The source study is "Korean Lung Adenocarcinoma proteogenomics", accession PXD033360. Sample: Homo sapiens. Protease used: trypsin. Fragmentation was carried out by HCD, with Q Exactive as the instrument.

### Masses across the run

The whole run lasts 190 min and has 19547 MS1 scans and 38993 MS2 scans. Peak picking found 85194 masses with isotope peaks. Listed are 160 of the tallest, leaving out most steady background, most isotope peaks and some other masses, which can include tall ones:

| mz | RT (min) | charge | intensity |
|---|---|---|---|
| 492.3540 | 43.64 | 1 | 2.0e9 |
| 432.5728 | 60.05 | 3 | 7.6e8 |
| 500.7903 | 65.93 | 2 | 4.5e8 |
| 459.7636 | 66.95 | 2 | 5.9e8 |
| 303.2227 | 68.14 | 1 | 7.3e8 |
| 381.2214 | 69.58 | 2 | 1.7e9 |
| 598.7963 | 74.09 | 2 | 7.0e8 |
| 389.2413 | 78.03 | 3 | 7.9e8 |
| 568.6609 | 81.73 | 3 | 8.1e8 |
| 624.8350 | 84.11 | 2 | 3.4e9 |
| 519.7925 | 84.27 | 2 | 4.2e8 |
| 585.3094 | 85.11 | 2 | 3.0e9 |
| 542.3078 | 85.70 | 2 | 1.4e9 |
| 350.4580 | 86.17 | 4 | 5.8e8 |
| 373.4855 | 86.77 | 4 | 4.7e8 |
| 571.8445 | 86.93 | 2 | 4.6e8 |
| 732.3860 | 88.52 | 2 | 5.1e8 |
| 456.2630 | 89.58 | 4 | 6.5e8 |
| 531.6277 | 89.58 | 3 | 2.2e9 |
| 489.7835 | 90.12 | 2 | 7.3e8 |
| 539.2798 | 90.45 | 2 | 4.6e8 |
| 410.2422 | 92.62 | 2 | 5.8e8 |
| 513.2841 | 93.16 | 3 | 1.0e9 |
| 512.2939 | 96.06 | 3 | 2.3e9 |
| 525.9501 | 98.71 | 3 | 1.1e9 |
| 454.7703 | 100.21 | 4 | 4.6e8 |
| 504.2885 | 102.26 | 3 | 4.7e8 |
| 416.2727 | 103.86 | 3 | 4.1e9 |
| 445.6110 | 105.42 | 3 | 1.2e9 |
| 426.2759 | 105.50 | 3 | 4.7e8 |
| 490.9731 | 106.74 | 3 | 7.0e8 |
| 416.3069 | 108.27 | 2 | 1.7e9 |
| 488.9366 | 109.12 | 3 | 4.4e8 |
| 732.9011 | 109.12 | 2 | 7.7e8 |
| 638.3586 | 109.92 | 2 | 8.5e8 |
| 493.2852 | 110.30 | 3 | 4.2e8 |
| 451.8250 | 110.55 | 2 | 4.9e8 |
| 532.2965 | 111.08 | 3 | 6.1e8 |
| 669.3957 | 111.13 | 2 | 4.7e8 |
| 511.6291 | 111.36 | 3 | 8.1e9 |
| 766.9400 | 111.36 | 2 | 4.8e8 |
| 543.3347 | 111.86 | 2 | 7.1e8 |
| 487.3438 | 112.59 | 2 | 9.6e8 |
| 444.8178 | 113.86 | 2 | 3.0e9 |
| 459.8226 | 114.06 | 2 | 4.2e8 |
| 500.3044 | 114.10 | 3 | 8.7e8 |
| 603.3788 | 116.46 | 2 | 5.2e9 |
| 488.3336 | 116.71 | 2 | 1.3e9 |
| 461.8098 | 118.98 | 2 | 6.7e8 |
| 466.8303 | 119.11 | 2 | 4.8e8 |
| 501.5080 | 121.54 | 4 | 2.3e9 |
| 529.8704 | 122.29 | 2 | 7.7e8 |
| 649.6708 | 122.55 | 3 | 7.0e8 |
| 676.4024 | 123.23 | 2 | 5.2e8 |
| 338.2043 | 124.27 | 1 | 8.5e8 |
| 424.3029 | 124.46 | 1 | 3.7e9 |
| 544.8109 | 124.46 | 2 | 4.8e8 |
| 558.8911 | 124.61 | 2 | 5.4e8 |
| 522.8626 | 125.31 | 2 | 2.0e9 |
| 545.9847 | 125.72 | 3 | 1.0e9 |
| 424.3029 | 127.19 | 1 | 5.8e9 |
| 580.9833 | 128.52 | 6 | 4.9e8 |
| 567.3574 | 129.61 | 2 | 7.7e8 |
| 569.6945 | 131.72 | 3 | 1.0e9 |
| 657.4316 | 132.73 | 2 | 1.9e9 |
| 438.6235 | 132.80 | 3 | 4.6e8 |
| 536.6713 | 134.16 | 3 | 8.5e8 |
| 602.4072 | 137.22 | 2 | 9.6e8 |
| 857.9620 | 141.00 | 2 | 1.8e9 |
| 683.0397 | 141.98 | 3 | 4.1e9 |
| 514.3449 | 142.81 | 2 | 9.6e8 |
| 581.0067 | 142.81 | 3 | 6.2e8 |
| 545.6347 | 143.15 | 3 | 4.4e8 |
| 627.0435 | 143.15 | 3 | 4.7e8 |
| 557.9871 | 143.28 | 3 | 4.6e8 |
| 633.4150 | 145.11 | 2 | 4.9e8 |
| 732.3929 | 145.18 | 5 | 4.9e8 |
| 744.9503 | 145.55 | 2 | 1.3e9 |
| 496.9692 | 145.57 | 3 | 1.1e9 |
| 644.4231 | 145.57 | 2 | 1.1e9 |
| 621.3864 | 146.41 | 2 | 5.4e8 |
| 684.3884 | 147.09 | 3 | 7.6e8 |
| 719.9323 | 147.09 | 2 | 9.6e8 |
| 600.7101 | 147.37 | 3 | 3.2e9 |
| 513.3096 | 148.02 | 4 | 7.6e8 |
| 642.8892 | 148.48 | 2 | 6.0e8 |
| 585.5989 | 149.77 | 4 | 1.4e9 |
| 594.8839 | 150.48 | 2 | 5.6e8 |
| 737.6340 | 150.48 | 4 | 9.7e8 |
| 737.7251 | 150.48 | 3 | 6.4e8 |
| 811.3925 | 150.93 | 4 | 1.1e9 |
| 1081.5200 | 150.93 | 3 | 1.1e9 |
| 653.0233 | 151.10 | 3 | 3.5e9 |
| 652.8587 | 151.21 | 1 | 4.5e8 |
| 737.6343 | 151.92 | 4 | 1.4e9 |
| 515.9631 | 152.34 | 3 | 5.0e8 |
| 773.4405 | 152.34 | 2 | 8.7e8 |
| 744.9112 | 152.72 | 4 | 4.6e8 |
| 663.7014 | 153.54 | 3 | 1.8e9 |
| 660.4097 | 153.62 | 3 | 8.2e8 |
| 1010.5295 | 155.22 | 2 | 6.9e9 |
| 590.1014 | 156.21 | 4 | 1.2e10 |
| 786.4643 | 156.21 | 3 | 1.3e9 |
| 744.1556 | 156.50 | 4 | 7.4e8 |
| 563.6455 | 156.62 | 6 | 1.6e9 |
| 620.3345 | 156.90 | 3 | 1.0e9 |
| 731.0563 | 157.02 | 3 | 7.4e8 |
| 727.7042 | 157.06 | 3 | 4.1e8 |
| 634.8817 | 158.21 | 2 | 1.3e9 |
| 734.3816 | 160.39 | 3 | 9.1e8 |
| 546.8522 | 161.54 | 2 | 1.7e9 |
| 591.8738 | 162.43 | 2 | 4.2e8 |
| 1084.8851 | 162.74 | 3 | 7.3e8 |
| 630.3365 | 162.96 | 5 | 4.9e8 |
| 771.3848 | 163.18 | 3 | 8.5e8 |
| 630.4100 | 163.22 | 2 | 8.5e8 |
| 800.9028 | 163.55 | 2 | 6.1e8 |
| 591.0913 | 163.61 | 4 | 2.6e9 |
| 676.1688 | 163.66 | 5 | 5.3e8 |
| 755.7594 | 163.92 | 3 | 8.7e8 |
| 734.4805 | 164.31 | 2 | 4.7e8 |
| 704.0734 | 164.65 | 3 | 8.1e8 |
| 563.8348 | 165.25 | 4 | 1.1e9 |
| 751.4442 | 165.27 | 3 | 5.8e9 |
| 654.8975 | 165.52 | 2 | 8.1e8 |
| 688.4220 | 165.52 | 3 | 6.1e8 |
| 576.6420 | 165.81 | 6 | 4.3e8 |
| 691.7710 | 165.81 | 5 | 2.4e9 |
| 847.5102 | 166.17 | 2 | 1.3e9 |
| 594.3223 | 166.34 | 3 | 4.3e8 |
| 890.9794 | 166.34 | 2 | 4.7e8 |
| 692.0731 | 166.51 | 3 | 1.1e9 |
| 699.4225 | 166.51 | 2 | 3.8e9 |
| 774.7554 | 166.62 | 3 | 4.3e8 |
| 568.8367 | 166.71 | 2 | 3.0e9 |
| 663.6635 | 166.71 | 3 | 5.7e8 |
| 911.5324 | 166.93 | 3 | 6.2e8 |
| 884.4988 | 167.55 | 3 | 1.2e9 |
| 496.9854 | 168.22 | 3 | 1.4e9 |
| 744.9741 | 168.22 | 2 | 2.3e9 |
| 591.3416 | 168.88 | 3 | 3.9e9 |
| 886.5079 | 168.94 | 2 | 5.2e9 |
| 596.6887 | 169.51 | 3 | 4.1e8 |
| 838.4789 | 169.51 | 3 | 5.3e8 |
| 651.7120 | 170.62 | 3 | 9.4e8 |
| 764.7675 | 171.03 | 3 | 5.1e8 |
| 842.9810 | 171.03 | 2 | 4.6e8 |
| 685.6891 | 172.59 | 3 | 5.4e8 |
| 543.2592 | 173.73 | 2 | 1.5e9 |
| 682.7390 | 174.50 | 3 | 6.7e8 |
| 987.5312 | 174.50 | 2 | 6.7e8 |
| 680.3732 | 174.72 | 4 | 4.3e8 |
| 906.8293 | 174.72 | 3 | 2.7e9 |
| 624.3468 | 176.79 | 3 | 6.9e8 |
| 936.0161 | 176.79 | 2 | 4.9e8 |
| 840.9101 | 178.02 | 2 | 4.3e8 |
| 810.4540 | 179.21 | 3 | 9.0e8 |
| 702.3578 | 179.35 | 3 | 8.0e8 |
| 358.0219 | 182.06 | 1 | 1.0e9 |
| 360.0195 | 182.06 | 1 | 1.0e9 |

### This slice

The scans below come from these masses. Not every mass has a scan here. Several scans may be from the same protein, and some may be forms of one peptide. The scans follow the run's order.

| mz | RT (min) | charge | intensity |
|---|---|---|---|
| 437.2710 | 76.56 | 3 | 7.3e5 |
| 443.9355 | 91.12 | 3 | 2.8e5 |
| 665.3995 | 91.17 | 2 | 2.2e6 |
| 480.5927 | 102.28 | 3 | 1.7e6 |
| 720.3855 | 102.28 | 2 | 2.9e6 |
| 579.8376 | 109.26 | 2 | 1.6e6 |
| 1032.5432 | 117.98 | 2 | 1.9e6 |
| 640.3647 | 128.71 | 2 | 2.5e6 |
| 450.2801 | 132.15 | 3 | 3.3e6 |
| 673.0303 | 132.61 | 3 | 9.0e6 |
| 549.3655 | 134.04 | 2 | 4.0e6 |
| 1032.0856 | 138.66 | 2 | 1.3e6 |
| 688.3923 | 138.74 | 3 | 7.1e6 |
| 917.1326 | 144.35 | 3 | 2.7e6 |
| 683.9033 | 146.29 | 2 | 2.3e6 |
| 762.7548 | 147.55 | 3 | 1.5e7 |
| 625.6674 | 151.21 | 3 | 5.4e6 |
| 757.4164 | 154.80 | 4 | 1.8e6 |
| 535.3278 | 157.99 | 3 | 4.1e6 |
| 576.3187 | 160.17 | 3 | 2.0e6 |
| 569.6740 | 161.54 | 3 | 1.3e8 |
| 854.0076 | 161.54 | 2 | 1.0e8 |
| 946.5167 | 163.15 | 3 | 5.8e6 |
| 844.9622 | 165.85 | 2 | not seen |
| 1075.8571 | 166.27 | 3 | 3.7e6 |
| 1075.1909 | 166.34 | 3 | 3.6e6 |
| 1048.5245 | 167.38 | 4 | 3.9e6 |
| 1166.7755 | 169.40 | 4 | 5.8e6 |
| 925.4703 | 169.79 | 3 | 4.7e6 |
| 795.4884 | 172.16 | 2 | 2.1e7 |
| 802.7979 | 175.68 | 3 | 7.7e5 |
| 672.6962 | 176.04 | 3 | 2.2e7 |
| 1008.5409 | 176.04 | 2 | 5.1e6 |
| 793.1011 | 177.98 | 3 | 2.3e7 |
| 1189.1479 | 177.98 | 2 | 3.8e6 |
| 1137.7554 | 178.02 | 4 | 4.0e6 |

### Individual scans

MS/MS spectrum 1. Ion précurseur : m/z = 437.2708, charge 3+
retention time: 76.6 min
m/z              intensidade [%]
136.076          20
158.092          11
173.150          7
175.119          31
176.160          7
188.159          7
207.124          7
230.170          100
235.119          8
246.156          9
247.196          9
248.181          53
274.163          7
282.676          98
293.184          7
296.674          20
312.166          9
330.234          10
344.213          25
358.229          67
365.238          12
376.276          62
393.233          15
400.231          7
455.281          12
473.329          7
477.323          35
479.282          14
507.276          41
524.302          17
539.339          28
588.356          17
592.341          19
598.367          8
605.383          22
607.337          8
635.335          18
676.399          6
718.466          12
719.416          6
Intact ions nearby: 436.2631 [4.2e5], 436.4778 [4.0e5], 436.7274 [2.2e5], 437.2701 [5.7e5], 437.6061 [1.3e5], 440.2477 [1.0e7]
Putative IDs:
- (tmt)-QPHLQTK(tmt) - 99%
Fragment ions: 376.276 -> y1; 477.323 -> y2; 605.383 -> y3; 718.466 -> y4; 358.229 -> b1; 455.281 -> b2; 592.341 -> b3; 296.674 -> b3(2+); 588.356 -> y3-17; 344.213 -> b4-18(2+); 330.234 -> a1; 230.170 -> cleaved tag

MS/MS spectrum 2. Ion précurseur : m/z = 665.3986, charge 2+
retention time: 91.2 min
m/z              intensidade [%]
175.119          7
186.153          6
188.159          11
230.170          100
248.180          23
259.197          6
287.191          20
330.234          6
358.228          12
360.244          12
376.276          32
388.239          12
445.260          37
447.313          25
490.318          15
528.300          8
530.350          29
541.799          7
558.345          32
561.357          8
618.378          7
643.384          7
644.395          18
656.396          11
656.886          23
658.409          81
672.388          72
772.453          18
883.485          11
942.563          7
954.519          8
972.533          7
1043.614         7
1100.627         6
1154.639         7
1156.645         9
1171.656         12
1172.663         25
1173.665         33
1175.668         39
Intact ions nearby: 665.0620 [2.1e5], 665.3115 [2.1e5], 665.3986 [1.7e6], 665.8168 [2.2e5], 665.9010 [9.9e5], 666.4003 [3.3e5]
Putative IDs:
- (tmt)-GTGLNPNAK(tmt) - 99%
Fragment ions: 376.276 -> y1; 447.313 -> y2; 561.357 -> y3; 658.409 -> y4; 772.453 -> y5; 942.563 -> y7; 1043.614 -> y8; 287.191 -> b1; 388.239 -> b2; 445.260 -> b3; 558.345 -> b4; 672.388 -> b5; 883.485 -> b7; 954.519 -> b8; 259.197 -> a1; 360.244 -> a2; 530.350 -> a4; 644.395 -> a5; 656.396 -> precursor-18(2+); 656.886 -> precursor-17(2+); 230.170 -> cleaved tag

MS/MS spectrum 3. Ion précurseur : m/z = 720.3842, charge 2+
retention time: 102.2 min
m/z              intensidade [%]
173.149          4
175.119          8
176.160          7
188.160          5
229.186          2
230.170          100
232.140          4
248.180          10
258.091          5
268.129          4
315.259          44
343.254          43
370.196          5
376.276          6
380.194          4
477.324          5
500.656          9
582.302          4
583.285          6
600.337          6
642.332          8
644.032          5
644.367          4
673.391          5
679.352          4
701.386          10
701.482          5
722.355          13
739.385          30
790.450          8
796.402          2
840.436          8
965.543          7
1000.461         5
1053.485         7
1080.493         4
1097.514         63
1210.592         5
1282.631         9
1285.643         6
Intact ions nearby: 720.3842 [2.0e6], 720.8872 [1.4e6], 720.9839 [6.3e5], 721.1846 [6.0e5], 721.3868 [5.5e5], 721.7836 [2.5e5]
Putative IDs:
- (tmt)-LPC(cam)TPPGAGQGR - 99%
Fragment ions: 175.119 -> y1; 232.140 -> y2; 642.332 -> y7; 739.385 -> y8; 370.196 -> y8(2+); 840.436 -> y9; 1000.461 -> y10; 1097.514 -> y11; 343.254 -> b1; 600.337 -> b3; 701.386 -> b4; 722.355 -> y8-17; 1080.493 -> y11-17; 315.259 -> a1; 673.391 -> a4; 258.091 -> internal PC(cam); 380.194 -> internal PPGAG; 230.170 -> cleaved tag

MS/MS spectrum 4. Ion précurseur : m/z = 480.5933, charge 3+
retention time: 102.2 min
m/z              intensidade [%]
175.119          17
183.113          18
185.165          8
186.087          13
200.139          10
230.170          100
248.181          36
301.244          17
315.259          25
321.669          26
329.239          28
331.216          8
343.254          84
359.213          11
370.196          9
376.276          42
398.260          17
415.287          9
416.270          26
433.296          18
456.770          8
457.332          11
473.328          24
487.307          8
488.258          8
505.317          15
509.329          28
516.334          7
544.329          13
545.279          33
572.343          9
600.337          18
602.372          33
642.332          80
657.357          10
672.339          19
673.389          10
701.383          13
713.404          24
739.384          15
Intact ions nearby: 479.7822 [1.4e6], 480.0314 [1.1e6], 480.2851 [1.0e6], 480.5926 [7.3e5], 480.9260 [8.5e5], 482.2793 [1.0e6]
The same neutral mass as scan 3, at another charge and at about the same time. Recurring here: scan 3's b1, b3, b4, y1, y7, y8 and y8(2+).
Putative IDs:
- (tmt)-LPC(cam)TPPGAGQGR - 99%
Fragment ions: 175.119 -> y1; 488.258 -> y5; 545.279 -> y6; 642.332 -> y7; 321.669 -> y7(2+); 739.384 -> y8; 370.196 -> y8(2+); 343.254 -> b1; 600.337 -> b3; 701.383 -> b4; 315.259 -> a1; 572.343 -> a3; 673.389 -> a4; 186.087 -> internal GAG; 230.170 -> cleaved tag

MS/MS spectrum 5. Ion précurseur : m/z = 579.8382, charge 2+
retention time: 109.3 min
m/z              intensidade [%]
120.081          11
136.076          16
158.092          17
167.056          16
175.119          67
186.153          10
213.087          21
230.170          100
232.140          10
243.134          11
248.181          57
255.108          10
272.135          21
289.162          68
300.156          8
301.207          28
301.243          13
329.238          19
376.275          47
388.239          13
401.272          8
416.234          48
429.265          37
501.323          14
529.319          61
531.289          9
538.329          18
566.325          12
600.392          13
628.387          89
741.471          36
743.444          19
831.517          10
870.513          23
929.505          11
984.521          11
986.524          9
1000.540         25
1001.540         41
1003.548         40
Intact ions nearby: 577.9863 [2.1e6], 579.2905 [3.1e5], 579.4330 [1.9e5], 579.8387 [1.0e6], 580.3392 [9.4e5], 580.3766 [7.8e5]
Putative IDs:
- (tmt)-GELVLENR - 99%
Fragment ions: 175.119 -> y1; 289.162 -> y2; 531.289 -> y4; 743.444 -> y6; 416.234 -> b2; 529.319 -> b3; 628.387 -> b4; 741.471 -> b5; 870.513 -> b6; 158.092 -> y1-17; 272.135 -> y2-17; 388.239 -> a2; 501.323 -> a3; 600.392 -> a4; 243.134 -> internal EL; 230.170 -> cleaved tag

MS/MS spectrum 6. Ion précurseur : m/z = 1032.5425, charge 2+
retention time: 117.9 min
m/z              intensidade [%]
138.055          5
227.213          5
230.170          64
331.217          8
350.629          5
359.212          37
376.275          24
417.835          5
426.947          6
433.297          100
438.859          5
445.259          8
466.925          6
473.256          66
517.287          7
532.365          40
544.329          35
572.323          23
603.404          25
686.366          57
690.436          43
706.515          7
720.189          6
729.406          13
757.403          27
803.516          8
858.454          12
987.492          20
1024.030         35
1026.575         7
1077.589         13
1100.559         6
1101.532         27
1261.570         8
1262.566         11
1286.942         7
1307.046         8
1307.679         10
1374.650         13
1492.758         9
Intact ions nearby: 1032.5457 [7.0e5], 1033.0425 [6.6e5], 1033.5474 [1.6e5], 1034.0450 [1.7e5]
Putative IDs:
- (tmt)-ENVNATENC(cam)ISAVGK(tmt) - 99%
Fragment ions: 376.275 -> y1; 433.297 -> y2; 532.365 -> y3; 603.404 -> y4; 690.436 -> y5; 803.516 -> y6; 1077.589 -> y8; 1307.679 -> y10; 1492.758 -> y12; 359.212 -> b1; 473.256 -> b2; 572.323 -> b3; 686.366 -> b4; 757.403 -> b5; 858.454 -> b6; 987.492 -> b7; 1101.532 -> b8; 1261.570 -> b9; 1374.650 -> b10; 331.217 -> a1; 445.259 -> a2; 544.329 -> a3; 729.406 -> a5; 1024.030 -> precursor-17(2+); 230.170 -> cleaved tag; 1262.566 -> b9+i

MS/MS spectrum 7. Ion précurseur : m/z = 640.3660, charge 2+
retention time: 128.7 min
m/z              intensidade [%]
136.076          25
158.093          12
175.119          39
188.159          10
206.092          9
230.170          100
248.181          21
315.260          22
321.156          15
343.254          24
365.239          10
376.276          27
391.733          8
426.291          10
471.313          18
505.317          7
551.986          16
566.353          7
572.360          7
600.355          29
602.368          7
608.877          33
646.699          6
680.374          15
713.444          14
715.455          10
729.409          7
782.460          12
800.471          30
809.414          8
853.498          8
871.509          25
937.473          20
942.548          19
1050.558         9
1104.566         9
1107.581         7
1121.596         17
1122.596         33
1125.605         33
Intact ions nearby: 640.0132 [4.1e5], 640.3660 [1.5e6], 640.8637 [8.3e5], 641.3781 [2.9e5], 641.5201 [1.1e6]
Putative IDs:
- (tmt)-LQELSAAYR - 99%
Fragment ions: 175.119 -> y1; 680.374 -> y6; 809.414 -> y7; 937.473 -> y8; 343.254 -> b1; 471.313 -> b2; 600.355 -> b3; 713.444 -> b4; 800.471 -> b5; 871.509 -> b6; 942.548 -> b7; 158.093 -> y1-17; 321.156 -> y2-17; 782.460 -> b5-18; 853.498 -> b6-18; 315.260 -> a1; 572.360 -> a3; 136.076 -> Imm-Y; 230.170 -> cleaved tag

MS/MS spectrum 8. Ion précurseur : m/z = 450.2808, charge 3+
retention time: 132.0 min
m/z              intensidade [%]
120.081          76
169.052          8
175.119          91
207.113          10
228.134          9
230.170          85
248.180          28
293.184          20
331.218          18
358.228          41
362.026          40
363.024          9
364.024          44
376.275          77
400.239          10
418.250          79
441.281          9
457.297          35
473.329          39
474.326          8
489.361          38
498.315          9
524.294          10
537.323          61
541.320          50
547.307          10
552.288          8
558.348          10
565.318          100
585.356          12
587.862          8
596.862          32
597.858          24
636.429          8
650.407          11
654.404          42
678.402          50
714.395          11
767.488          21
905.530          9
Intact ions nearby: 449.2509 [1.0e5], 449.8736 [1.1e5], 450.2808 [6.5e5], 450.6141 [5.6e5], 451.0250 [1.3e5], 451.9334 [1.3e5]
Putative IDs:
- (tmt)-TSFLLNLRR - 99%
Fragment ions: 175.119 -> y1; 558.348 -> y4; 331.218 -> b1; 418.250 -> b2; 565.318 -> b3; 678.402 -> b4; 905.530 -> b6; 587.862 -> b8(2+); 541.320 -> y4-17; 654.404 -> y5-17; 767.488 -> y6-17; 400.239 -> b2-18; 547.307 -> b3-18; 537.323 -> a3; 650.407 -> a4; 228.134 -> internal LN; 120.081 -> Imm-F; 230.170 -> cleaved tag

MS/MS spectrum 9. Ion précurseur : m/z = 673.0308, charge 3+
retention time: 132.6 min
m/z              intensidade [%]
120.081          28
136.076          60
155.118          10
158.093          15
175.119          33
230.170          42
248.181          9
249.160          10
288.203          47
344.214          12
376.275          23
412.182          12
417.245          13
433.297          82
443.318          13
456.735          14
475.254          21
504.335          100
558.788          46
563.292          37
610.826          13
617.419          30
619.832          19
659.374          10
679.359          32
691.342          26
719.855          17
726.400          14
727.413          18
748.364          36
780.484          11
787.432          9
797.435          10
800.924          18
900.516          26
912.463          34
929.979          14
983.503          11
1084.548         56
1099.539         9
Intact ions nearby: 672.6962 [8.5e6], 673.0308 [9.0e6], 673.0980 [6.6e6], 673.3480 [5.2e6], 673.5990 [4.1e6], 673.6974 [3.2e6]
Putative IDs:
- (tmt)-NMIREQDLQLEELR with an M+1 precursor - 99%
Fragment ions: 175.119 -> y1; 288.203 -> y2; 417.245 -> y3; 659.374 -> y5; 787.432 -> y6; 900.516 -> y7; 344.214 -> b1; 475.254 -> b2; 558.788 -> b7(2+); 679.359 -> b9(2+); 158.093 -> y1-17; 727.413 -> b4-17; 1099.539 -> b7-17; 230.170 -> cleaved tag

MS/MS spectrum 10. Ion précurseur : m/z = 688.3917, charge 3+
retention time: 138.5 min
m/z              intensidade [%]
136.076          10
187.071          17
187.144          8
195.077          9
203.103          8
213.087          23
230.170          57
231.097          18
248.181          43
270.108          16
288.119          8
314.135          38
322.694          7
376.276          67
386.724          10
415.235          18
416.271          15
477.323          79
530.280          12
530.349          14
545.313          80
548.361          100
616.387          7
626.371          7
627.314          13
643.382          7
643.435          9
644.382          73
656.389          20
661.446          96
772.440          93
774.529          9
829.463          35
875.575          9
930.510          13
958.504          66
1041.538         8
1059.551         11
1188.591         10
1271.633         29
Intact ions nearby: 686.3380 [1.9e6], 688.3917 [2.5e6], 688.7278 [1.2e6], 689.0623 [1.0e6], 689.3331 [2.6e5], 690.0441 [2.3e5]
Putative IDs:
- (tmt)-SVEVQGETETIIATK(tmt) - 99%
Fragment ions: 376.276 -> y1; 477.323 -> y2; 548.361 -> y3; 661.446 -> y4; 774.529 -> y5; 875.575 -> y6; 416.271 -> b2; 545.313 -> b3; 644.382 -> b4; 772.440 -> b5; 829.463 -> b6; 958.504 -> b7; 1059.551 -> b8; 1188.591 -> b9; 530.349 -> y3-18; 643.435 -> y4-18; 626.371 -> b4-18; 1041.538 -> b8-18; 1271.633 -> b10-18; 616.387 -> a4; 930.510 -> a7; 187.071 -> internal GE; 203.103 -> internal ET-28; 213.087 -> internal ET-18; 231.097 -> internal ET; 270.108 -> internal GET-18; 288.119 -> internal GET; 230.170 -> cleaved tag

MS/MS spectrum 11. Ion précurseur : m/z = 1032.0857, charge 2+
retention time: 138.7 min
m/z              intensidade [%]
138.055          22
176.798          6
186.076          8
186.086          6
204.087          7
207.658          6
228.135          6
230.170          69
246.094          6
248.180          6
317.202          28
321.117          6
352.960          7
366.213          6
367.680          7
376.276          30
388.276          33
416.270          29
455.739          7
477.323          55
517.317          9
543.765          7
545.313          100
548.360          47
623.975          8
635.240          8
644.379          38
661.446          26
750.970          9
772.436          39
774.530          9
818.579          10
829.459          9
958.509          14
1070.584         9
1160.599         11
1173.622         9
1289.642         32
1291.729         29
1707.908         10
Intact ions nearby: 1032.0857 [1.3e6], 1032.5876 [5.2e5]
Same neutral mass as scan 10, in a different charge state and at about the same time. Shared peaks include that scan's b5, b6, b7, y1, y2, y3, y4 and y5.
Putative IDs:
- (tmt)-SVEVQGETETIIATK(tmt) - 98%
Fragment ions: 376.276 -> y1; 477.323 -> y2; 548.360 -> y3; 661.446 -> y4; 774.530 -> y5; 1291.729 -> y10; 317.202 -> b1; 416.270 -> b2; 545.313 -> b3; 644.379 -> b4; 772.436 -> b5; 829.459 -> b6; 958.509 -> b7; 1289.642 -> b10; 388.276 -> a2; 517.317 -> a3; 186.086 -> internal QG; 228.135 -> internal VQ; 230.170 -> cleaved tag

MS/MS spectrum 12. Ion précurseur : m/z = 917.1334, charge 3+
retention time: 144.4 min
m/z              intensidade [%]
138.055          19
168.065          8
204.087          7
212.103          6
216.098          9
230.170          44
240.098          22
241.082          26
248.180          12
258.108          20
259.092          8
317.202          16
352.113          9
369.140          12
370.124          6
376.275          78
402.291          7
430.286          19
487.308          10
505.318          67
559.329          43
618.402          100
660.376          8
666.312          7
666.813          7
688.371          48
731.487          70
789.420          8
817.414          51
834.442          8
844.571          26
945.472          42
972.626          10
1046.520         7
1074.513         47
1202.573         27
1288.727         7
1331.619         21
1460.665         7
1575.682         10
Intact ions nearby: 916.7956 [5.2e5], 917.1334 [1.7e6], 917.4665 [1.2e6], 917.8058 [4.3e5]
Putative IDs:
- (tmt)-SIEEEQEQEEDGGSQLILEK(tmt) with an M+1 precursor - 99%
Fragment ions: 376.275 -> y1; 505.318 -> y2; 618.402 -> y3; 731.487 -> y4; 844.571 -> y5; 972.626 -> y6; 1288.727 -> y10; 317.202 -> b1; 430.286 -> b2; 559.329 -> b3; 688.371 -> b4; 817.414 -> b5; 945.472 -> b6; 1074.513 -> b7; 1202.573 -> b8; 1331.619 -> b9; 1460.665 -> b10; 1575.682 -> b11; 487.308 -> y2-18; 402.291 -> a2; 660.376 -> a4; 789.420 -> a5; 1046.520 -> a7; 216.098 -> internal SQ; 240.098 -> internal EQ-18; 241.082 -> internal EE-18; 258.108 -> internal EQ; 259.092 -> internal EE; 230.170 -> cleaved tag

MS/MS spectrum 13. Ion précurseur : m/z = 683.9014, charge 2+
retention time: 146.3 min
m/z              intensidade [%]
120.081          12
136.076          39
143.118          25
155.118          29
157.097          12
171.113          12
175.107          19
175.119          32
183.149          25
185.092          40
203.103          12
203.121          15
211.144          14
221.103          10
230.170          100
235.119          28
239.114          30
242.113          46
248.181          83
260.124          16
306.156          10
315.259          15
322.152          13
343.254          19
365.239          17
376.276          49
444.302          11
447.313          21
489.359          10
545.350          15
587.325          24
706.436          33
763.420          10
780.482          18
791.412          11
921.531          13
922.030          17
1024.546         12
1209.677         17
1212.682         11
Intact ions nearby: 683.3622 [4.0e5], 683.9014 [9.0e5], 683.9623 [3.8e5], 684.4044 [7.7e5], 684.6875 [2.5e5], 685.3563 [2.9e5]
Putative IDs:
- (tmt)-IEDGFSLK(tmt) - 99%
Fragment ions: 376.276 -> y1; 489.359 -> y2; 780.482 -> y5; 1024.546 -> y7; 343.254 -> b1; 587.325 -> b3; 791.412 -> b5; 706.436 -> y4-17; 315.259 -> a1; 444.302 -> a2; 763.420 -> a5; 120.081 -> Imm-F; 230.170 -> cleaved tag

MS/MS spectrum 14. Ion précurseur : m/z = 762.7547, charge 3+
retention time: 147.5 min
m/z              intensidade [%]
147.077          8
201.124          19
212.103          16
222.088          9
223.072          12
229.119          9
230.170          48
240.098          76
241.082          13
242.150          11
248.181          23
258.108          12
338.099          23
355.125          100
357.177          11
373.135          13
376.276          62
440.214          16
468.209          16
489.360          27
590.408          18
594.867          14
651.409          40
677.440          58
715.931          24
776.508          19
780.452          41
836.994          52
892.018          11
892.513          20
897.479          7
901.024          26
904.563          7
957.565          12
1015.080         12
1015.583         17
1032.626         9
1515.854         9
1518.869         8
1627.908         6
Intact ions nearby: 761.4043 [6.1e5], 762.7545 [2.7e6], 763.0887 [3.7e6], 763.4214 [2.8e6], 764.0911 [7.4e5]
Putative IDs:
- EQDLQLEELRQQVSTLK(tmt) - 99%
Fragment ions: 376.276 -> y1; 489.360 -> y2; 590.408 -> y3; 677.440 -> y4; 776.508 -> y5; 904.563 -> y6; 1032.626 -> y7; 594.867 -> y8(2+); 651.409 -> y9(2+); 715.931 -> y10(2+); 780.452 -> y11(2+); 836.994 -> y12(2+); 901.024 -> y13(2+); 957.565 -> y14(2+); 1015.080 -> y15(2+); 258.108 -> b2; 373.135 -> b3; 892.018 -> y13-18(2+); 892.513 -> y13-17(2+); 240.098 -> b2-18; 241.082 -> b2-17; 355.125 -> b3-18; 468.209 -> b4-18; 201.124 -> internal DL-28; 229.119 -> internal DL; 242.150 -> internal LQ; 357.177 -> internal QDL; 230.170 -> cleaved tag; 1015.583 -> y15(2+)+i

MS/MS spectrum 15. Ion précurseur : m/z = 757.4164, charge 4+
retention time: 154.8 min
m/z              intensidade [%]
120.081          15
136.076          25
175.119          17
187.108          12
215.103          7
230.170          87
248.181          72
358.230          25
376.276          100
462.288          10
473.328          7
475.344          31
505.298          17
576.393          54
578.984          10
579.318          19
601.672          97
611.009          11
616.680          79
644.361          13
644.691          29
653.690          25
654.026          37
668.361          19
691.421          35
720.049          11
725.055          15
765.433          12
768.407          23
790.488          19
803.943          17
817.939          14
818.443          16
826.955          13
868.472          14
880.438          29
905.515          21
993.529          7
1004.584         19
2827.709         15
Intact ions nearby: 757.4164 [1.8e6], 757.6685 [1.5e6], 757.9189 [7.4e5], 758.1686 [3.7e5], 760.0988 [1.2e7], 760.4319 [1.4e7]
Putative IDs:
- (tmt)-QFYPDLIREGSVM(ox)LQVDVDTVK(tmt) - 90%
Fragment ions: 376.276 -> y1; 475.344 -> y2; 576.393 -> y3; 691.421 -> y4; 790.488 -> y5; 905.515 -> y6; 1004.584 -> y7; 818.443 -> y13(2+); 358.230 -> b1; 505.298 -> b2; 668.361 -> b3; 880.438 -> b5; 993.529 -> b6; 768.407 -> b11(2+); 817.939 -> b12(2+); 187.108 -> internal SV; 215.103 -> internal VD; 120.081 -> Imm-F; 136.076 -> Imm-Y; 230.170 -> cleaved tag

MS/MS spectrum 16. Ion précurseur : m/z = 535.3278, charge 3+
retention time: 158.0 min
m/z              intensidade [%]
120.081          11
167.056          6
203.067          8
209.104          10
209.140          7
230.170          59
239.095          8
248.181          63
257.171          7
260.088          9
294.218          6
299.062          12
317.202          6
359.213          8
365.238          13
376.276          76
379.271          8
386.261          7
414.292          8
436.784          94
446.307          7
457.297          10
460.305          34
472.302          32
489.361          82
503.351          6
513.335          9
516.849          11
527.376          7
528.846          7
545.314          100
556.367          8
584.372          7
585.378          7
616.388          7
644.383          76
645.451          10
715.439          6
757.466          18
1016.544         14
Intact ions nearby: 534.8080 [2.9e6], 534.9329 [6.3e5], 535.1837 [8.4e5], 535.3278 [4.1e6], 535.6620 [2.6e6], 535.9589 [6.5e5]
Putative IDs:
- (tmt)-SLDVLSDGVLK(tmt) - 99%
Fragment ions: 376.276 -> y1; 489.361 -> y2; 645.451 -> y4; 317.202 -> b1; 545.314 -> b3; 644.383 -> b4; 757.466 -> b5; 1016.544 -> b8; 616.388 -> a4; 203.067 -> internal SD; 260.088 -> internal SDG; 230.170 -> cleaved tag

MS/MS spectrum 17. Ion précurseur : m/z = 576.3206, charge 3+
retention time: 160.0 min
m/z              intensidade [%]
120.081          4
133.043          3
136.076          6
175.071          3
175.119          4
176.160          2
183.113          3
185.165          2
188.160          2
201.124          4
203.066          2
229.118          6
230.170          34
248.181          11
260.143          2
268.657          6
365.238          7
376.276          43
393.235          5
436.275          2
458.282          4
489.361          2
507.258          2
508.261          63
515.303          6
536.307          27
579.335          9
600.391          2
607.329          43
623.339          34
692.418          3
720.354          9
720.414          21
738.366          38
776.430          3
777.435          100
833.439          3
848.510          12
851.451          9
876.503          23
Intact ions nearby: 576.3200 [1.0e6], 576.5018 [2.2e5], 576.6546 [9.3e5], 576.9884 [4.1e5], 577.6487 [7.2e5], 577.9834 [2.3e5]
Putative IDs:
- (tmt)-YDVLGVIDSC(cam)K(tmt) - 99%
Fragment ions: 376.276 -> y1; 536.307 -> y2; 268.657 -> y2(2+); 623.339 -> y3; 738.366 -> y4; 851.451 -> y5; 393.235 -> b1; 508.261 -> b2; 607.329 -> b3; 720.414 -> b4; 777.435 -> b5; 876.503 -> b6; 260.143 -> y2-17(2+); 720.354 -> y4-18; 833.439 -> y5-18; 365.238 -> a1; 579.335 -> a3; 692.418 -> a4; 848.510 -> a6; 175.071 -> internal DS-28; 201.124 -> internal ID-28; 203.066 -> internal DS; 229.118 -> internal ID; 133.043 -> Imm-C(cam); 136.076 -> Imm-Y; 230.170 -> cleaved tag

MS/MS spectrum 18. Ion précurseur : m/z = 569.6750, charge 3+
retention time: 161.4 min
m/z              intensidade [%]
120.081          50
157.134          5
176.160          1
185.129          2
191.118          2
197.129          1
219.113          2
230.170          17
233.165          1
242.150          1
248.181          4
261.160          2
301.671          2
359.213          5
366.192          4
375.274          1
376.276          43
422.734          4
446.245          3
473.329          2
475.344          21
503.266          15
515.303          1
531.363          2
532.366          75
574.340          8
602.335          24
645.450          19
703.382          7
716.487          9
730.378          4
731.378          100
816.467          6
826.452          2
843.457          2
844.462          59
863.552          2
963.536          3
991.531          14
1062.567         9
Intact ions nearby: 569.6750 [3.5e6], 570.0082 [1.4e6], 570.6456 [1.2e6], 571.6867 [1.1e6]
Putative IDs:
- (tmt)-ESGVELFAIGVK(tmt) - 99%
Fragment ions: 376.276 -> y1; 475.344 -> y2; 532.366 -> y3; 645.450 -> y4; 716.487 -> y5; 863.552 -> y6; 359.213 -> b1; 446.245 -> b2; 503.266 -> b3; 602.335 -> b4; 731.378 -> b5; 844.462 -> b6; 991.531 -> b7; 1062.567 -> b8; 826.452 -> b6-18; 574.340 -> a4; 703.382 -> a5; 816.467 -> a6; 963.536 -> a7; 157.134 -> internal AI-28; 185.129 -> internal AI; 191.118 -> internal FA-28; 219.113 -> internal FA; 233.165 -> internal LF-28; 242.150 -> internal AIG; 261.160 -> internal LF; 120.081 -> Imm-F; 230.170 -> cleaved tag

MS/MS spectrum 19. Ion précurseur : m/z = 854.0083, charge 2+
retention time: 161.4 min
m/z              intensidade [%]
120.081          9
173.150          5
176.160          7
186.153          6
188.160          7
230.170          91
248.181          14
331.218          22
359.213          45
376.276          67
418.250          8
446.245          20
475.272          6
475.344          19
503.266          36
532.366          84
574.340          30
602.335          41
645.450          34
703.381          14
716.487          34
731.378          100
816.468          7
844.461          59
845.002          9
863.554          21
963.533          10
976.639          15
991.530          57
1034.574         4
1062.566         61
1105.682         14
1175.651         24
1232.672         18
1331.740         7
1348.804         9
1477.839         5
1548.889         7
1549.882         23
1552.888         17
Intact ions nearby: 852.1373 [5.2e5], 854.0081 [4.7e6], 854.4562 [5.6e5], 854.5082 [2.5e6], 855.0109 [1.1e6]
The same neutral mass as scan 18, at another charge and at about the same time. The peaks in common include scan 18's b7, b8, y1, y2, y3, y4, y5 and y6.
Putative IDs:
- (tmt)-ESGVELFAIGVK(tmt) - 99%
Fragment ions: 376.276 -> y1; 475.344 -> y2; 532.366 -> y3; 645.450 -> y4; 716.487 -> y5; 863.554 -> y6; 976.639 -> y7; 1105.682 -> y8; 1348.804 -> y11; 359.213 -> b1; 446.245 -> b2; 503.266 -> b3; 602.335 -> b4; 731.378 -> b5; 844.461 -> b6; 991.530 -> b7; 1062.566 -> b8; 1175.651 -> b9; 1232.672 -> b10; 1331.740 -> b11; 331.218 -> a1; 418.250 -> a2; 475.272 -> a3; 574.340 -> a4; 703.381 -> a5; 816.468 -> a6; 963.533 -> a7; 1034.574 -> a8; 845.002 -> precursor-18(2+); 120.081 -> Imm-F; 230.170 -> cleaved tag

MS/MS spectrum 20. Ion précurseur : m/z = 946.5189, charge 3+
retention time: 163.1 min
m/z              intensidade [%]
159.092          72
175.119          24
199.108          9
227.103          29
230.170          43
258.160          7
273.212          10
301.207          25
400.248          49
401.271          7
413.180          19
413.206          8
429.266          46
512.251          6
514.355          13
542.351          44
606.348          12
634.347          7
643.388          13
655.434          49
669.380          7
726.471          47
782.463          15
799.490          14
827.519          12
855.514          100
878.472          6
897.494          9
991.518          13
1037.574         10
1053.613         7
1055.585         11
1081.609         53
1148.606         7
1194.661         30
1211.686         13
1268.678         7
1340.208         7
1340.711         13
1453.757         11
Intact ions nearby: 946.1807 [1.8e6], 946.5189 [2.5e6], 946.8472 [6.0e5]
Putative IDs:
- (tmt)-AQILAEPEWVMQPSIDIQLNRR with an M+1 precursor - 90%
Fragment ions: 175.119 -> y1; 799.490 -> y6; 400.248 -> y6(2+); 1211.686 -> y10; 606.348 -> y10(2+); 878.472 -> y14(2+); 991.518 -> y16(2+); 1268.678 -> y21(2+); 301.207 -> b1; 429.266 -> b2; 542.351 -> b3; 655.434 -> b4; 726.471 -> b5; 855.514 -> b6; 1081.609 -> b8; 669.380 -> y5-17; 782.463 -> y6-17; 897.494 -> y7-17; 1194.661 -> y10-17; 1453.757 -> y12-17; 273.212 -> a1; 401.271 -> a2; 514.355 -> a3; 827.519 -> a6; 1053.613 -> a8; 199.108 -> internal EP-28; 227.103 -> internal EP; 413.180 -> internal PEW; 413.206 -> internal PSID; 512.251 -> internal PEWV; 159.092 -> Imm-W; 230.170 -> cleaved tag

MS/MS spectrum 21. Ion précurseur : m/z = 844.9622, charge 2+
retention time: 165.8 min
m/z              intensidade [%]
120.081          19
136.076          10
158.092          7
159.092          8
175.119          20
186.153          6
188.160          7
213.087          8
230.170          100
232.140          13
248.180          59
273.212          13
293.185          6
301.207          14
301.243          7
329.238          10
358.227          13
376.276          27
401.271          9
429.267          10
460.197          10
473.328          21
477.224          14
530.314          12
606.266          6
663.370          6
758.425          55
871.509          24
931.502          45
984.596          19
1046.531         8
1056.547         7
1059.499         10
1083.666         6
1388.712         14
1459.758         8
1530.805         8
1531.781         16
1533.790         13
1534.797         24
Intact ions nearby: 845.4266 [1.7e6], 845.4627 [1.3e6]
Putative IDs:
- (tmt)-AGATLDLLVENMGR - 99%
Fragment ions: 175.119 -> y1; 232.140 -> y2; 477.224 -> y4; 606.266 -> y5; 931.502 -> y8; 1046.531 -> y9; 1388.712 -> y13; 301.207 -> b1; 358.227 -> b2; 429.267 -> b3; 530.314 -> b4; 758.425 -> b6; 871.509 -> b7; 984.596 -> b8; 1083.666 -> b9; 158.092 -> y1-17; 460.197 -> y4-17; 273.212 -> a1; 401.271 -> a3; 230.170 -> cleaved tag

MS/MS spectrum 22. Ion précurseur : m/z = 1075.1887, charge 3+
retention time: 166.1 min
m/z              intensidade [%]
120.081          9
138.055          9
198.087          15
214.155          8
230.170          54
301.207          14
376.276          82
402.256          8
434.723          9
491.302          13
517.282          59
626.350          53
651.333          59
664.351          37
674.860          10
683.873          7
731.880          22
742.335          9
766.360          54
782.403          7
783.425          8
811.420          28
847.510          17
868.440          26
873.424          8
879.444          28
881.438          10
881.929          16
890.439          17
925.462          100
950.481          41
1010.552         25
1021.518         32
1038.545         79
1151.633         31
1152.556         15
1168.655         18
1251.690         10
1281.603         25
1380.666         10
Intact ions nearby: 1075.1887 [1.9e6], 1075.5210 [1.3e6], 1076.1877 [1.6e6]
Putative IDs:
- (tmt)-ATDFFGGILM(ox)NNTTDVEMAAIDC(cam)DK(tmt) - 99%
Fragment ions: 376.276 -> y1; 491.302 -> y2; 651.333 -> y3; 766.360 -> y4; 879.444 -> y5; 950.481 -> y6; 1021.518 -> y7; 1152.556 -> y8; 1281.603 -> y9; 1380.666 -> y10; 301.207 -> b1; 402.256 -> b2; 517.282 -> b3; 664.351 -> b4; 811.420 -> b5; 868.440 -> b6; 925.462 -> b7; 1038.545 -> b8; 1151.633 -> b9; 783.425 -> a5; 1010.552 -> a8; 120.081 -> Imm-F; 230.170 -> cleaved tag

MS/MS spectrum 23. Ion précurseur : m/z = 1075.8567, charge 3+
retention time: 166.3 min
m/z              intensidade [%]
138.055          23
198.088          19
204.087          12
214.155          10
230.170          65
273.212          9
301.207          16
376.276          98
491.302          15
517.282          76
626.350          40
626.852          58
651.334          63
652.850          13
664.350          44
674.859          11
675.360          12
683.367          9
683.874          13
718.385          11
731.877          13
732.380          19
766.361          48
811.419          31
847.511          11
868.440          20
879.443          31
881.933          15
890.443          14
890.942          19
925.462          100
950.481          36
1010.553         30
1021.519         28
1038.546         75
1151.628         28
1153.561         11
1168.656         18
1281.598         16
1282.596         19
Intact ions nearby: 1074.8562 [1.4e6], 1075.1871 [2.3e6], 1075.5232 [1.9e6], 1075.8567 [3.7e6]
Putative IDs:
- (tmt)-ATDFFGGILM(ox)NNTTDVEMAAIDC(cam)DK(tmt) with an M+2 precursor - 90%
- (tmt)-ATDFFGGILMNNTTDVEM(ox)AAIDC(cam)DK(tmt) with an M+2 precursor - 5%
Localization is not certain.
Fragment ions, assuming the first: 376.276 -> y1; 491.302 -> y2; 651.334 -> y3; 766.361 -> y4; 879.443 -> y5; 950.481 -> y6; 1021.519 -> y7; 1281.598 -> y9; 301.207 -> b1; 517.282 -> b3; 664.350 -> b4; 811.419 -> b5; 868.440 -> b6; 925.462 -> b7; 1038.546 -> b8; 1151.628 -> b9; 273.212 -> a1; 1010.553 -> a8; 230.170 -> cleaved tag; 1282.596 -> y9+i

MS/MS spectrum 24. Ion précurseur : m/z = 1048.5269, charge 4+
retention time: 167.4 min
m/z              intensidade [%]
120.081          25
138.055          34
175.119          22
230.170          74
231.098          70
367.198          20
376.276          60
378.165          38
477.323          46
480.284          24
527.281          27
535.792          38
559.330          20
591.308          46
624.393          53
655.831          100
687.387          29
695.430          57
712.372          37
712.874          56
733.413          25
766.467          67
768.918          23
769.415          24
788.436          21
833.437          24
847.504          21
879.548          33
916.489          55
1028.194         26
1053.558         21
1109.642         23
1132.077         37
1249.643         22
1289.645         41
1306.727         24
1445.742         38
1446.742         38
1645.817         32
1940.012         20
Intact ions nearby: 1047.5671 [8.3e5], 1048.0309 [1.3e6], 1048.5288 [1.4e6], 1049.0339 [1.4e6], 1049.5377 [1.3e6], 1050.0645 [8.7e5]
Putative IDs:
- (tmt)-TVEGATQHQELLETC(cam)PPTALHGALDALTQLGNC(cam)AWR with an M+3 precursor - 90%
Fragment ions: 175.119 -> y1; 1289.645 -> y11; 1645.817 -> y15; 559.330 -> b3; 687.387 -> b5; 788.436 -> b6; 916.489 -> b7; 1053.558 -> b8; 527.281 -> b8(2+); 591.308 -> b9(2+); 655.831 -> b10(2+); 712.372 -> b11(2+); 768.918 -> b12(2+); 833.437 -> b13(2+); 367.198 -> internal PPTA; 480.284 -> internal PPTAL; 230.170 -> cleaved tag; 712.874 -> b11(2+)+i; 769.415 -> b12(2+)+i

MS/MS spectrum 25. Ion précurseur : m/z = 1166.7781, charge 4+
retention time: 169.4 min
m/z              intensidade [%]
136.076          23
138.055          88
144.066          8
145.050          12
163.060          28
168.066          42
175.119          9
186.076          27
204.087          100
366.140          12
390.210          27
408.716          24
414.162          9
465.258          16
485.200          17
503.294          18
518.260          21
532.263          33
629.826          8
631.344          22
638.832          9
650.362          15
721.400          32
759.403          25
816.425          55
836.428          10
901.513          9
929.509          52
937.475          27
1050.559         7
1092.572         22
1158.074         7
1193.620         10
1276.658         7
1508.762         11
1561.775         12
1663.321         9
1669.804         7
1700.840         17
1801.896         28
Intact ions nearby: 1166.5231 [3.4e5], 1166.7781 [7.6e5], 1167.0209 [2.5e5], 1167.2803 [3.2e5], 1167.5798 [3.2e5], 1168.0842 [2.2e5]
Putative IDs: no confident match

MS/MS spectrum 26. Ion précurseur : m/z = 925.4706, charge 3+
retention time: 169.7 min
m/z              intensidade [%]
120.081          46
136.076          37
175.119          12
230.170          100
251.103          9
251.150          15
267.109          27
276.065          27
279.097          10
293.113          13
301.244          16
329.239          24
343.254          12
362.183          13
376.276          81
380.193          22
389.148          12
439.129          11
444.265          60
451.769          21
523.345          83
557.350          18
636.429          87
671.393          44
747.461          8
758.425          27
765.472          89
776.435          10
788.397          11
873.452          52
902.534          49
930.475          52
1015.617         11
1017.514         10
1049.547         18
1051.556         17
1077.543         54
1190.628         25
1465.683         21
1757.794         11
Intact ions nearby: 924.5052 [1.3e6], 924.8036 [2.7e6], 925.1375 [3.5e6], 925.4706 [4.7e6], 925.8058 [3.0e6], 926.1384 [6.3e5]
Putative IDs: no reliable match

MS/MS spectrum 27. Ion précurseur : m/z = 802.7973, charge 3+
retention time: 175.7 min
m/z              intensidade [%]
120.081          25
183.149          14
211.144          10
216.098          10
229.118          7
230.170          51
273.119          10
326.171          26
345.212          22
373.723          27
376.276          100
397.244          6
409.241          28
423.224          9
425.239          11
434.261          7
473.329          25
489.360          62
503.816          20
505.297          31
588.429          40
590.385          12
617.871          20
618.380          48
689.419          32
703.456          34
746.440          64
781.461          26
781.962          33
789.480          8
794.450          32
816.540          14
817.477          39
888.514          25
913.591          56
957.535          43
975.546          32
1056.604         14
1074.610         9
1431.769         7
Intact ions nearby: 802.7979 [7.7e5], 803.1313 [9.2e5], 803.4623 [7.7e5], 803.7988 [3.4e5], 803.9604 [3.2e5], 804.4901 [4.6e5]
Putative IDs:
- (tmt)-FGAIAGAASVFGNTPLDVIK(tmt) - 99%
Fragment ions: 376.276 -> y1; 489.360 -> y2; 588.429 -> y3; 703.456 -> y4; 816.540 -> y5; 913.591 -> y6; 434.261 -> b2; 505.297 -> b3; 618.380 -> b4; 689.419 -> b5; 746.440 -> b6; 817.477 -> b7; 888.514 -> b8; 975.546 -> b9; 1074.610 -> b10; 957.535 -> b9-18; 1056.604 -> b10-18; 590.385 -> a4; 789.480 -> a7; 183.149 -> internal PL-28; 211.144 -> internal PL; 216.098 -> internal NT; 229.118 -> internal LD; 273.119 -> internal GNT; 326.171 -> internal PLD; 425.239 -> internal PLDV; 120.081 -> Imm-F; 230.170 -> cleaved tag

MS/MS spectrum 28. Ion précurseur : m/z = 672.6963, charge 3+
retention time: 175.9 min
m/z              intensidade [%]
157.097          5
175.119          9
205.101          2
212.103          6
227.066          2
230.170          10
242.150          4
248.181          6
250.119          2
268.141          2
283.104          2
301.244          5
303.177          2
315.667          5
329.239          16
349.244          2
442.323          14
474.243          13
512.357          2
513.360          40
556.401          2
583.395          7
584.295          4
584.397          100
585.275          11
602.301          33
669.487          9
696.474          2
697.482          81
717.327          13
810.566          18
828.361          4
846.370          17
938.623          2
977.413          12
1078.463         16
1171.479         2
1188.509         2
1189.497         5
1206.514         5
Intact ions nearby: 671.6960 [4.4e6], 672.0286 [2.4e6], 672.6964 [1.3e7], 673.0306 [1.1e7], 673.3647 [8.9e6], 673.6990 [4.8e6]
Putative IDs:
- (tmt)-VIAALLQTMEDQGNQR - 99%
Fragment ions: 175.119 -> y1; 303.177 -> y2; 474.243 -> y4; 602.301 -> y5; 717.327 -> y6; 846.370 -> y7; 977.413 -> y8; 1078.463 -> y9; 1206.514 -> y10; 329.239 -> b1; 442.323 -> b2; 513.360 -> b3; 584.397 -> b4; 697.482 -> b5; 810.566 -> b6; 938.623 -> b7; 585.275 -> y5-17; 828.361 -> y7-18; 1188.509 -> y10-18; 1189.497 -> y10-17; 301.244 -> a1; 556.401 -> a4; 669.487 -> a5; 242.150 -> internal LQ; 230.170 -> cleaved tag

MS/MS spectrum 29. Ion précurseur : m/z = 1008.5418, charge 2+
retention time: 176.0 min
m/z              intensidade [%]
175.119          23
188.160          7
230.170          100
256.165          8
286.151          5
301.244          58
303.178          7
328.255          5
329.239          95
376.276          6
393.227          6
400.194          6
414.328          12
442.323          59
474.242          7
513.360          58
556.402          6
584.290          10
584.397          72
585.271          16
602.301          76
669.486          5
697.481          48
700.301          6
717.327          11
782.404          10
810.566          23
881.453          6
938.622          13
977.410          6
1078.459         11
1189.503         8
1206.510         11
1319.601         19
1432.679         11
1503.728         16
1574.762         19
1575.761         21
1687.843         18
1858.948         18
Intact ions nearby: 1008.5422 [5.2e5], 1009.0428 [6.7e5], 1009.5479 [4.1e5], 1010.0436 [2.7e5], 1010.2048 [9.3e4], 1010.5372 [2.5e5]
Same neutral mass as scan 28, in a different charge state and at about the same time. The peaks in common include scan 28's y1, y2, y4, y5, y6, y8, y9 and y10.
Putative IDs:
- (tmt)-VIAALLQTMEDQGNQR - 99%
Fragment ions: 175.119 -> y1; 303.178 -> y2; 474.242 -> y4; 602.301 -> y5; 717.327 -> y6; 977.410 -> y8; 1078.459 -> y9; 1206.510 -> y10; 1319.601 -> y11; 1432.679 -> y12; 1503.728 -> y13; 1574.762 -> y14; 1687.843 -> y15; 329.239 -> b1; 442.323 -> b2; 513.360 -> b3; 584.397 -> b4; 697.481 -> b5; 810.566 -> b6; 938.622 -> b7; 286.151 -> y2-17; 400.194 -> y3-17; 585.271 -> y5-17; 700.301 -> y6-17; 301.244 -> a1; 414.328 -> a2; 556.402 -> a4; 669.486 -> a5; 256.165 -> internal IAA; 230.170 -> cleaved tag; 1575.761 -> y14+i

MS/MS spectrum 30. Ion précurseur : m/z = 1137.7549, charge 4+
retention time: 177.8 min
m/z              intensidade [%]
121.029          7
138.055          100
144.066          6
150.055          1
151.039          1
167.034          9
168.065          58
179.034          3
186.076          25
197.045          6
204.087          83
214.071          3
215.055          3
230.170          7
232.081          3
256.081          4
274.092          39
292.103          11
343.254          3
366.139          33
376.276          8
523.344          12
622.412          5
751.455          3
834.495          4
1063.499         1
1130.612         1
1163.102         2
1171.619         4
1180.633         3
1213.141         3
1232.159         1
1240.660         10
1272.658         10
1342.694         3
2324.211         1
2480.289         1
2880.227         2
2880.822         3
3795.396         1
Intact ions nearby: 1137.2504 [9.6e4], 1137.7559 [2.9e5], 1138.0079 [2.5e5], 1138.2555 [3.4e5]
Putative IDs: unknown

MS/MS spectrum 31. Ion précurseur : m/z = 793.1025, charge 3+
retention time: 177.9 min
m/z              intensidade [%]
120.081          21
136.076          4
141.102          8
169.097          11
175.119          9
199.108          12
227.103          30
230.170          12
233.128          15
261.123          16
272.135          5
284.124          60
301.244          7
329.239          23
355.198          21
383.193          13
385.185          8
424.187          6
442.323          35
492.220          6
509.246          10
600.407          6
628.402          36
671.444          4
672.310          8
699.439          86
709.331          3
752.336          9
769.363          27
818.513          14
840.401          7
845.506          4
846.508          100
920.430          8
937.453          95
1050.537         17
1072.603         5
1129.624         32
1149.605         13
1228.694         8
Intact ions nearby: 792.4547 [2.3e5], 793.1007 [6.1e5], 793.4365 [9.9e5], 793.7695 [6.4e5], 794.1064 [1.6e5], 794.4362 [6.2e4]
Putative IDs:
- (tmt)-VLWAFPEGVVLPAPYYGNR - 99%
Fragment ions: 175.119 -> y1; 509.246 -> y4; 672.310 -> y5; 769.363 -> y6; 385.185 -> y6(2+); 840.401 -> y7; 937.453 -> y8; 1050.537 -> y9; 1149.605 -> y10; 329.239 -> b1; 442.323 -> b2; 628.402 -> b3; 699.439 -> b4; 846.508 -> b5; 1072.603 -> b7; 1129.624 -> b8; 1228.694 -> b9; 272.135 -> y2-17; 492.220 -> y4-17; 752.336 -> y6-17; 920.430 -> y8-17; 301.244 -> a1; 600.407 -> a3; 671.444 -> a4; 818.513 -> a5; 141.102 -> internal PA-28; 169.097 -> internal PA; 199.108 -> internal PE-28; 227.103 -> internal PE; 233.128 -> internal PY-28; 261.123 -> internal PY; 284.124 -> internal PEG; 383.193 -> internal PEGV; 424.187 -> internal PYY; 120.081 -> Imm-F; 136.076 -> Imm-Y; 230.170 -> cleaved tag

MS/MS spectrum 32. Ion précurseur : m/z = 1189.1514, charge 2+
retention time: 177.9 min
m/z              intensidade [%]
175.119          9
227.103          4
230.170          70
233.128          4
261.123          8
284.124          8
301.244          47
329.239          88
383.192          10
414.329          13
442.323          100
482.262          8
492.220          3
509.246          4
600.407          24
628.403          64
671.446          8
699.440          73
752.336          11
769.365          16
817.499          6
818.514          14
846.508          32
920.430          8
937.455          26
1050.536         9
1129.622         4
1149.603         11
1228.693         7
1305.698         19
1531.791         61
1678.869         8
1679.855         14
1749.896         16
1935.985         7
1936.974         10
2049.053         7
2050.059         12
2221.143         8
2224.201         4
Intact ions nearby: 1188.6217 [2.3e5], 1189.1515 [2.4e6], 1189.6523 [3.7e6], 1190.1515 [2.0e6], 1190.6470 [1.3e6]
The same neutral mass as scan 31, at another charge and at about the same time. Shared peaks include scan 31's b8, b9, y1, y4, y6, y8, y9 and y10.
Putative IDs:
- (tmt)-VLWAFPEGVVLPAPYYGNR - 99%
Fragment ions: 175.119 -> y1; 509.246 -> y4; 769.365 -> y6; 937.455 -> y8; 1050.536 -> y9; 1149.603 -> y10; 1305.698 -> y12; 1531.791 -> y14; 1678.869 -> y15; 1749.896 -> y16; 1935.985 -> y17; 2049.053 -> y18; 329.239 -> b1; 442.323 -> b2; 628.403 -> b3; 699.440 -> b4; 846.508 -> b5; 1129.622 -> b8; 1228.693 -> b9; 492.220 -> y4-17; 752.336 -> y6-17; 920.430 -> y8-17; 301.244 -> a1; 414.329 -> a2; 600.407 -> a3; 671.446 -> a4; 818.514 -> a5; 227.103 -> internal PE; 233.128 -> internal PY-28; 261.123 -> internal PY; 284.124 -> internal PEG; 383.192 -> internal PEGV; 482.262 -> internal PEGVV; 230.170 -> cleaved tag; 1936.974 -> y17+i; 2050.059 -> y18+i

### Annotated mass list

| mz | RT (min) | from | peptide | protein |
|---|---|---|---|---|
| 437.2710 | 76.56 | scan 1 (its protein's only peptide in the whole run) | (tmt)-QPHLQTK(tmt) | NUSAP1 (rests on one peptide) |
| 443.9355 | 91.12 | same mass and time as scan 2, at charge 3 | (tmt)-GTGLNPNAK(tmt) | LARP4 |
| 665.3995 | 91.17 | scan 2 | (tmt)-GTGLNPNAK(tmt) | LARP4 |
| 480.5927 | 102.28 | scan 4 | (tmt)-LPC(cam)TPPGAGQGR | MXRA5 |
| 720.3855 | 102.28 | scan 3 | (tmt)-LPC(cam)TPPGAGQGR | MXRA5 |
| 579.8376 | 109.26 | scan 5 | (tmt)-GELVLENR | LARP4 |
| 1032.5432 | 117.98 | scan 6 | (tmt)-ENVNATENC(cam)ISAVGK(tmt) | IPO5 |
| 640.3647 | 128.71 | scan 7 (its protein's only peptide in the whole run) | (tmt)-LQELSAAYR | PCIF1 (rests on one peptide) |
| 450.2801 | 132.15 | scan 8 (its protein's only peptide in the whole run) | (tmt)-TSFLLNLRR | MYO1C (rests on one peptide) |
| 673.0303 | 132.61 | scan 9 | (tmt)-NMIREQDLQLEELR with an M+1 precursor | USO1 |
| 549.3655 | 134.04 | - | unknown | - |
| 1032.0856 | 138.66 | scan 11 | (tmt)-SVEVQGETETIIATK(tmt) | USO1 |
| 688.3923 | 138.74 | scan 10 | (tmt)-SVEVQGETETIIATK(tmt) | USO1 |
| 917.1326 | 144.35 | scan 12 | (tmt)-SIEEEQEQEEDGGSQLILEK(tmt) with an M+1 precursor | MXRA5 |
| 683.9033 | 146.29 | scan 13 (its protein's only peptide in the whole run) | (tmt)-IEDGFSLK(tmt) | SERPINC1 (rests on one peptide) |
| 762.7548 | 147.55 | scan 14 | EQDLQLEELRQQVSTLK(tmt) | USO1 |
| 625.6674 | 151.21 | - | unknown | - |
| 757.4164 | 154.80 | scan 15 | (tmt)-QFYPDLIREGSVM(ox)LQVDVDTVK(tmt) | SELENBP1 |
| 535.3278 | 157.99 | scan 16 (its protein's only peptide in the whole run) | (tmt)-SLDVLSDGVLK(tmt) | IBTK (rests on one peptide) |
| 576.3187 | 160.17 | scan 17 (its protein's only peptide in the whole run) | (tmt)-YDVLGVIDSC(cam)K(tmt) | MAGI1 (rests on one peptide) |
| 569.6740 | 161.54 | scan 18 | (tmt)-ESGVELFAIGVK(tmt) | COL14A1 |
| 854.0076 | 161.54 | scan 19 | (tmt)-ESGVELFAIGVK(tmt) | COL14A1 |
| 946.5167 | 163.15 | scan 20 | (tmt)-AQILAEPEWVMQPSIDIQLNRR with an M+1 precursor | MXRA5 |
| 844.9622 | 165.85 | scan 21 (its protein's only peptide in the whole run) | (tmt)-AGATLDLLVENMGR | GLB1 (rests on one peptide) |
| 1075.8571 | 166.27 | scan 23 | (tmt)-ATDFFGGILM(ox)NNTTDVEMAAIDC(cam)DK(tmt) with an M+2 precursor (site uncertain) | SEC24D |
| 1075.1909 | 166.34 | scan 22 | (tmt)-ATDFFGGILM(ox)NNTTDVEMAAIDC(cam)DK(tmt) | SEC24D |
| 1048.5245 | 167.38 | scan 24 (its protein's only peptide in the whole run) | (tmt)-TVEGATQHQELLETC(cam)PPTALHGALDALTQLGNC(cam)AWR with an M+3 precursor | POLRMT (rests on one peptide) |
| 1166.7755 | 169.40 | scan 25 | unknown | - |
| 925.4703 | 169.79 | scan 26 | unknown | - |
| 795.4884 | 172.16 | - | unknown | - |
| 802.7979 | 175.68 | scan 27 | (tmt)-FGAIAGAASVFGNTPLDVIK(tmt) | SLC25A1 |
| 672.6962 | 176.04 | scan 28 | (tmt)-VIAALLQTMEDQGNQR | IPO5 |
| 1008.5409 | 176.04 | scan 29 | (tmt)-VIAALLQTMEDQGNQR | IPO5 |
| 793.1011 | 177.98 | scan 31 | (tmt)-VLWAFPEGVVLPAPYYGNR | MXRA5 |
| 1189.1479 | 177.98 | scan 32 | (tmt)-VLWAFPEGVVLPAPYYGNR | MXRA5 |
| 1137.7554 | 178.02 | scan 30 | unknown | - |

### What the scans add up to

- Scans 2 and 5: 2 peptides of La-related protein 4 (LARP4, Q71RC2). These scans cover residues 12-20 and 496-503 of its 724 residues.
- Scans 3, 4, 12, 20, 31 and 32: 4 peptides of Matrix-remodeling-associated protein 5 (MXRA5, Q9NR99). These scans cover residues 291-310, 423-444, 2476-2494 and 2657-2668 of its 2828 residues.
- Scans 6, 28 and 29: 2 peptides of Importin-5 (IPO5, O00410). These scans cover residues 442-457 and 964-978 of its 1097 residues.
- Scans 9, 10, 11 and 14: 3 peptides of General vesicular transport factor p115 (USO1, O60763). These scans cover residues 657-677 and 828-842 of its 962 residues.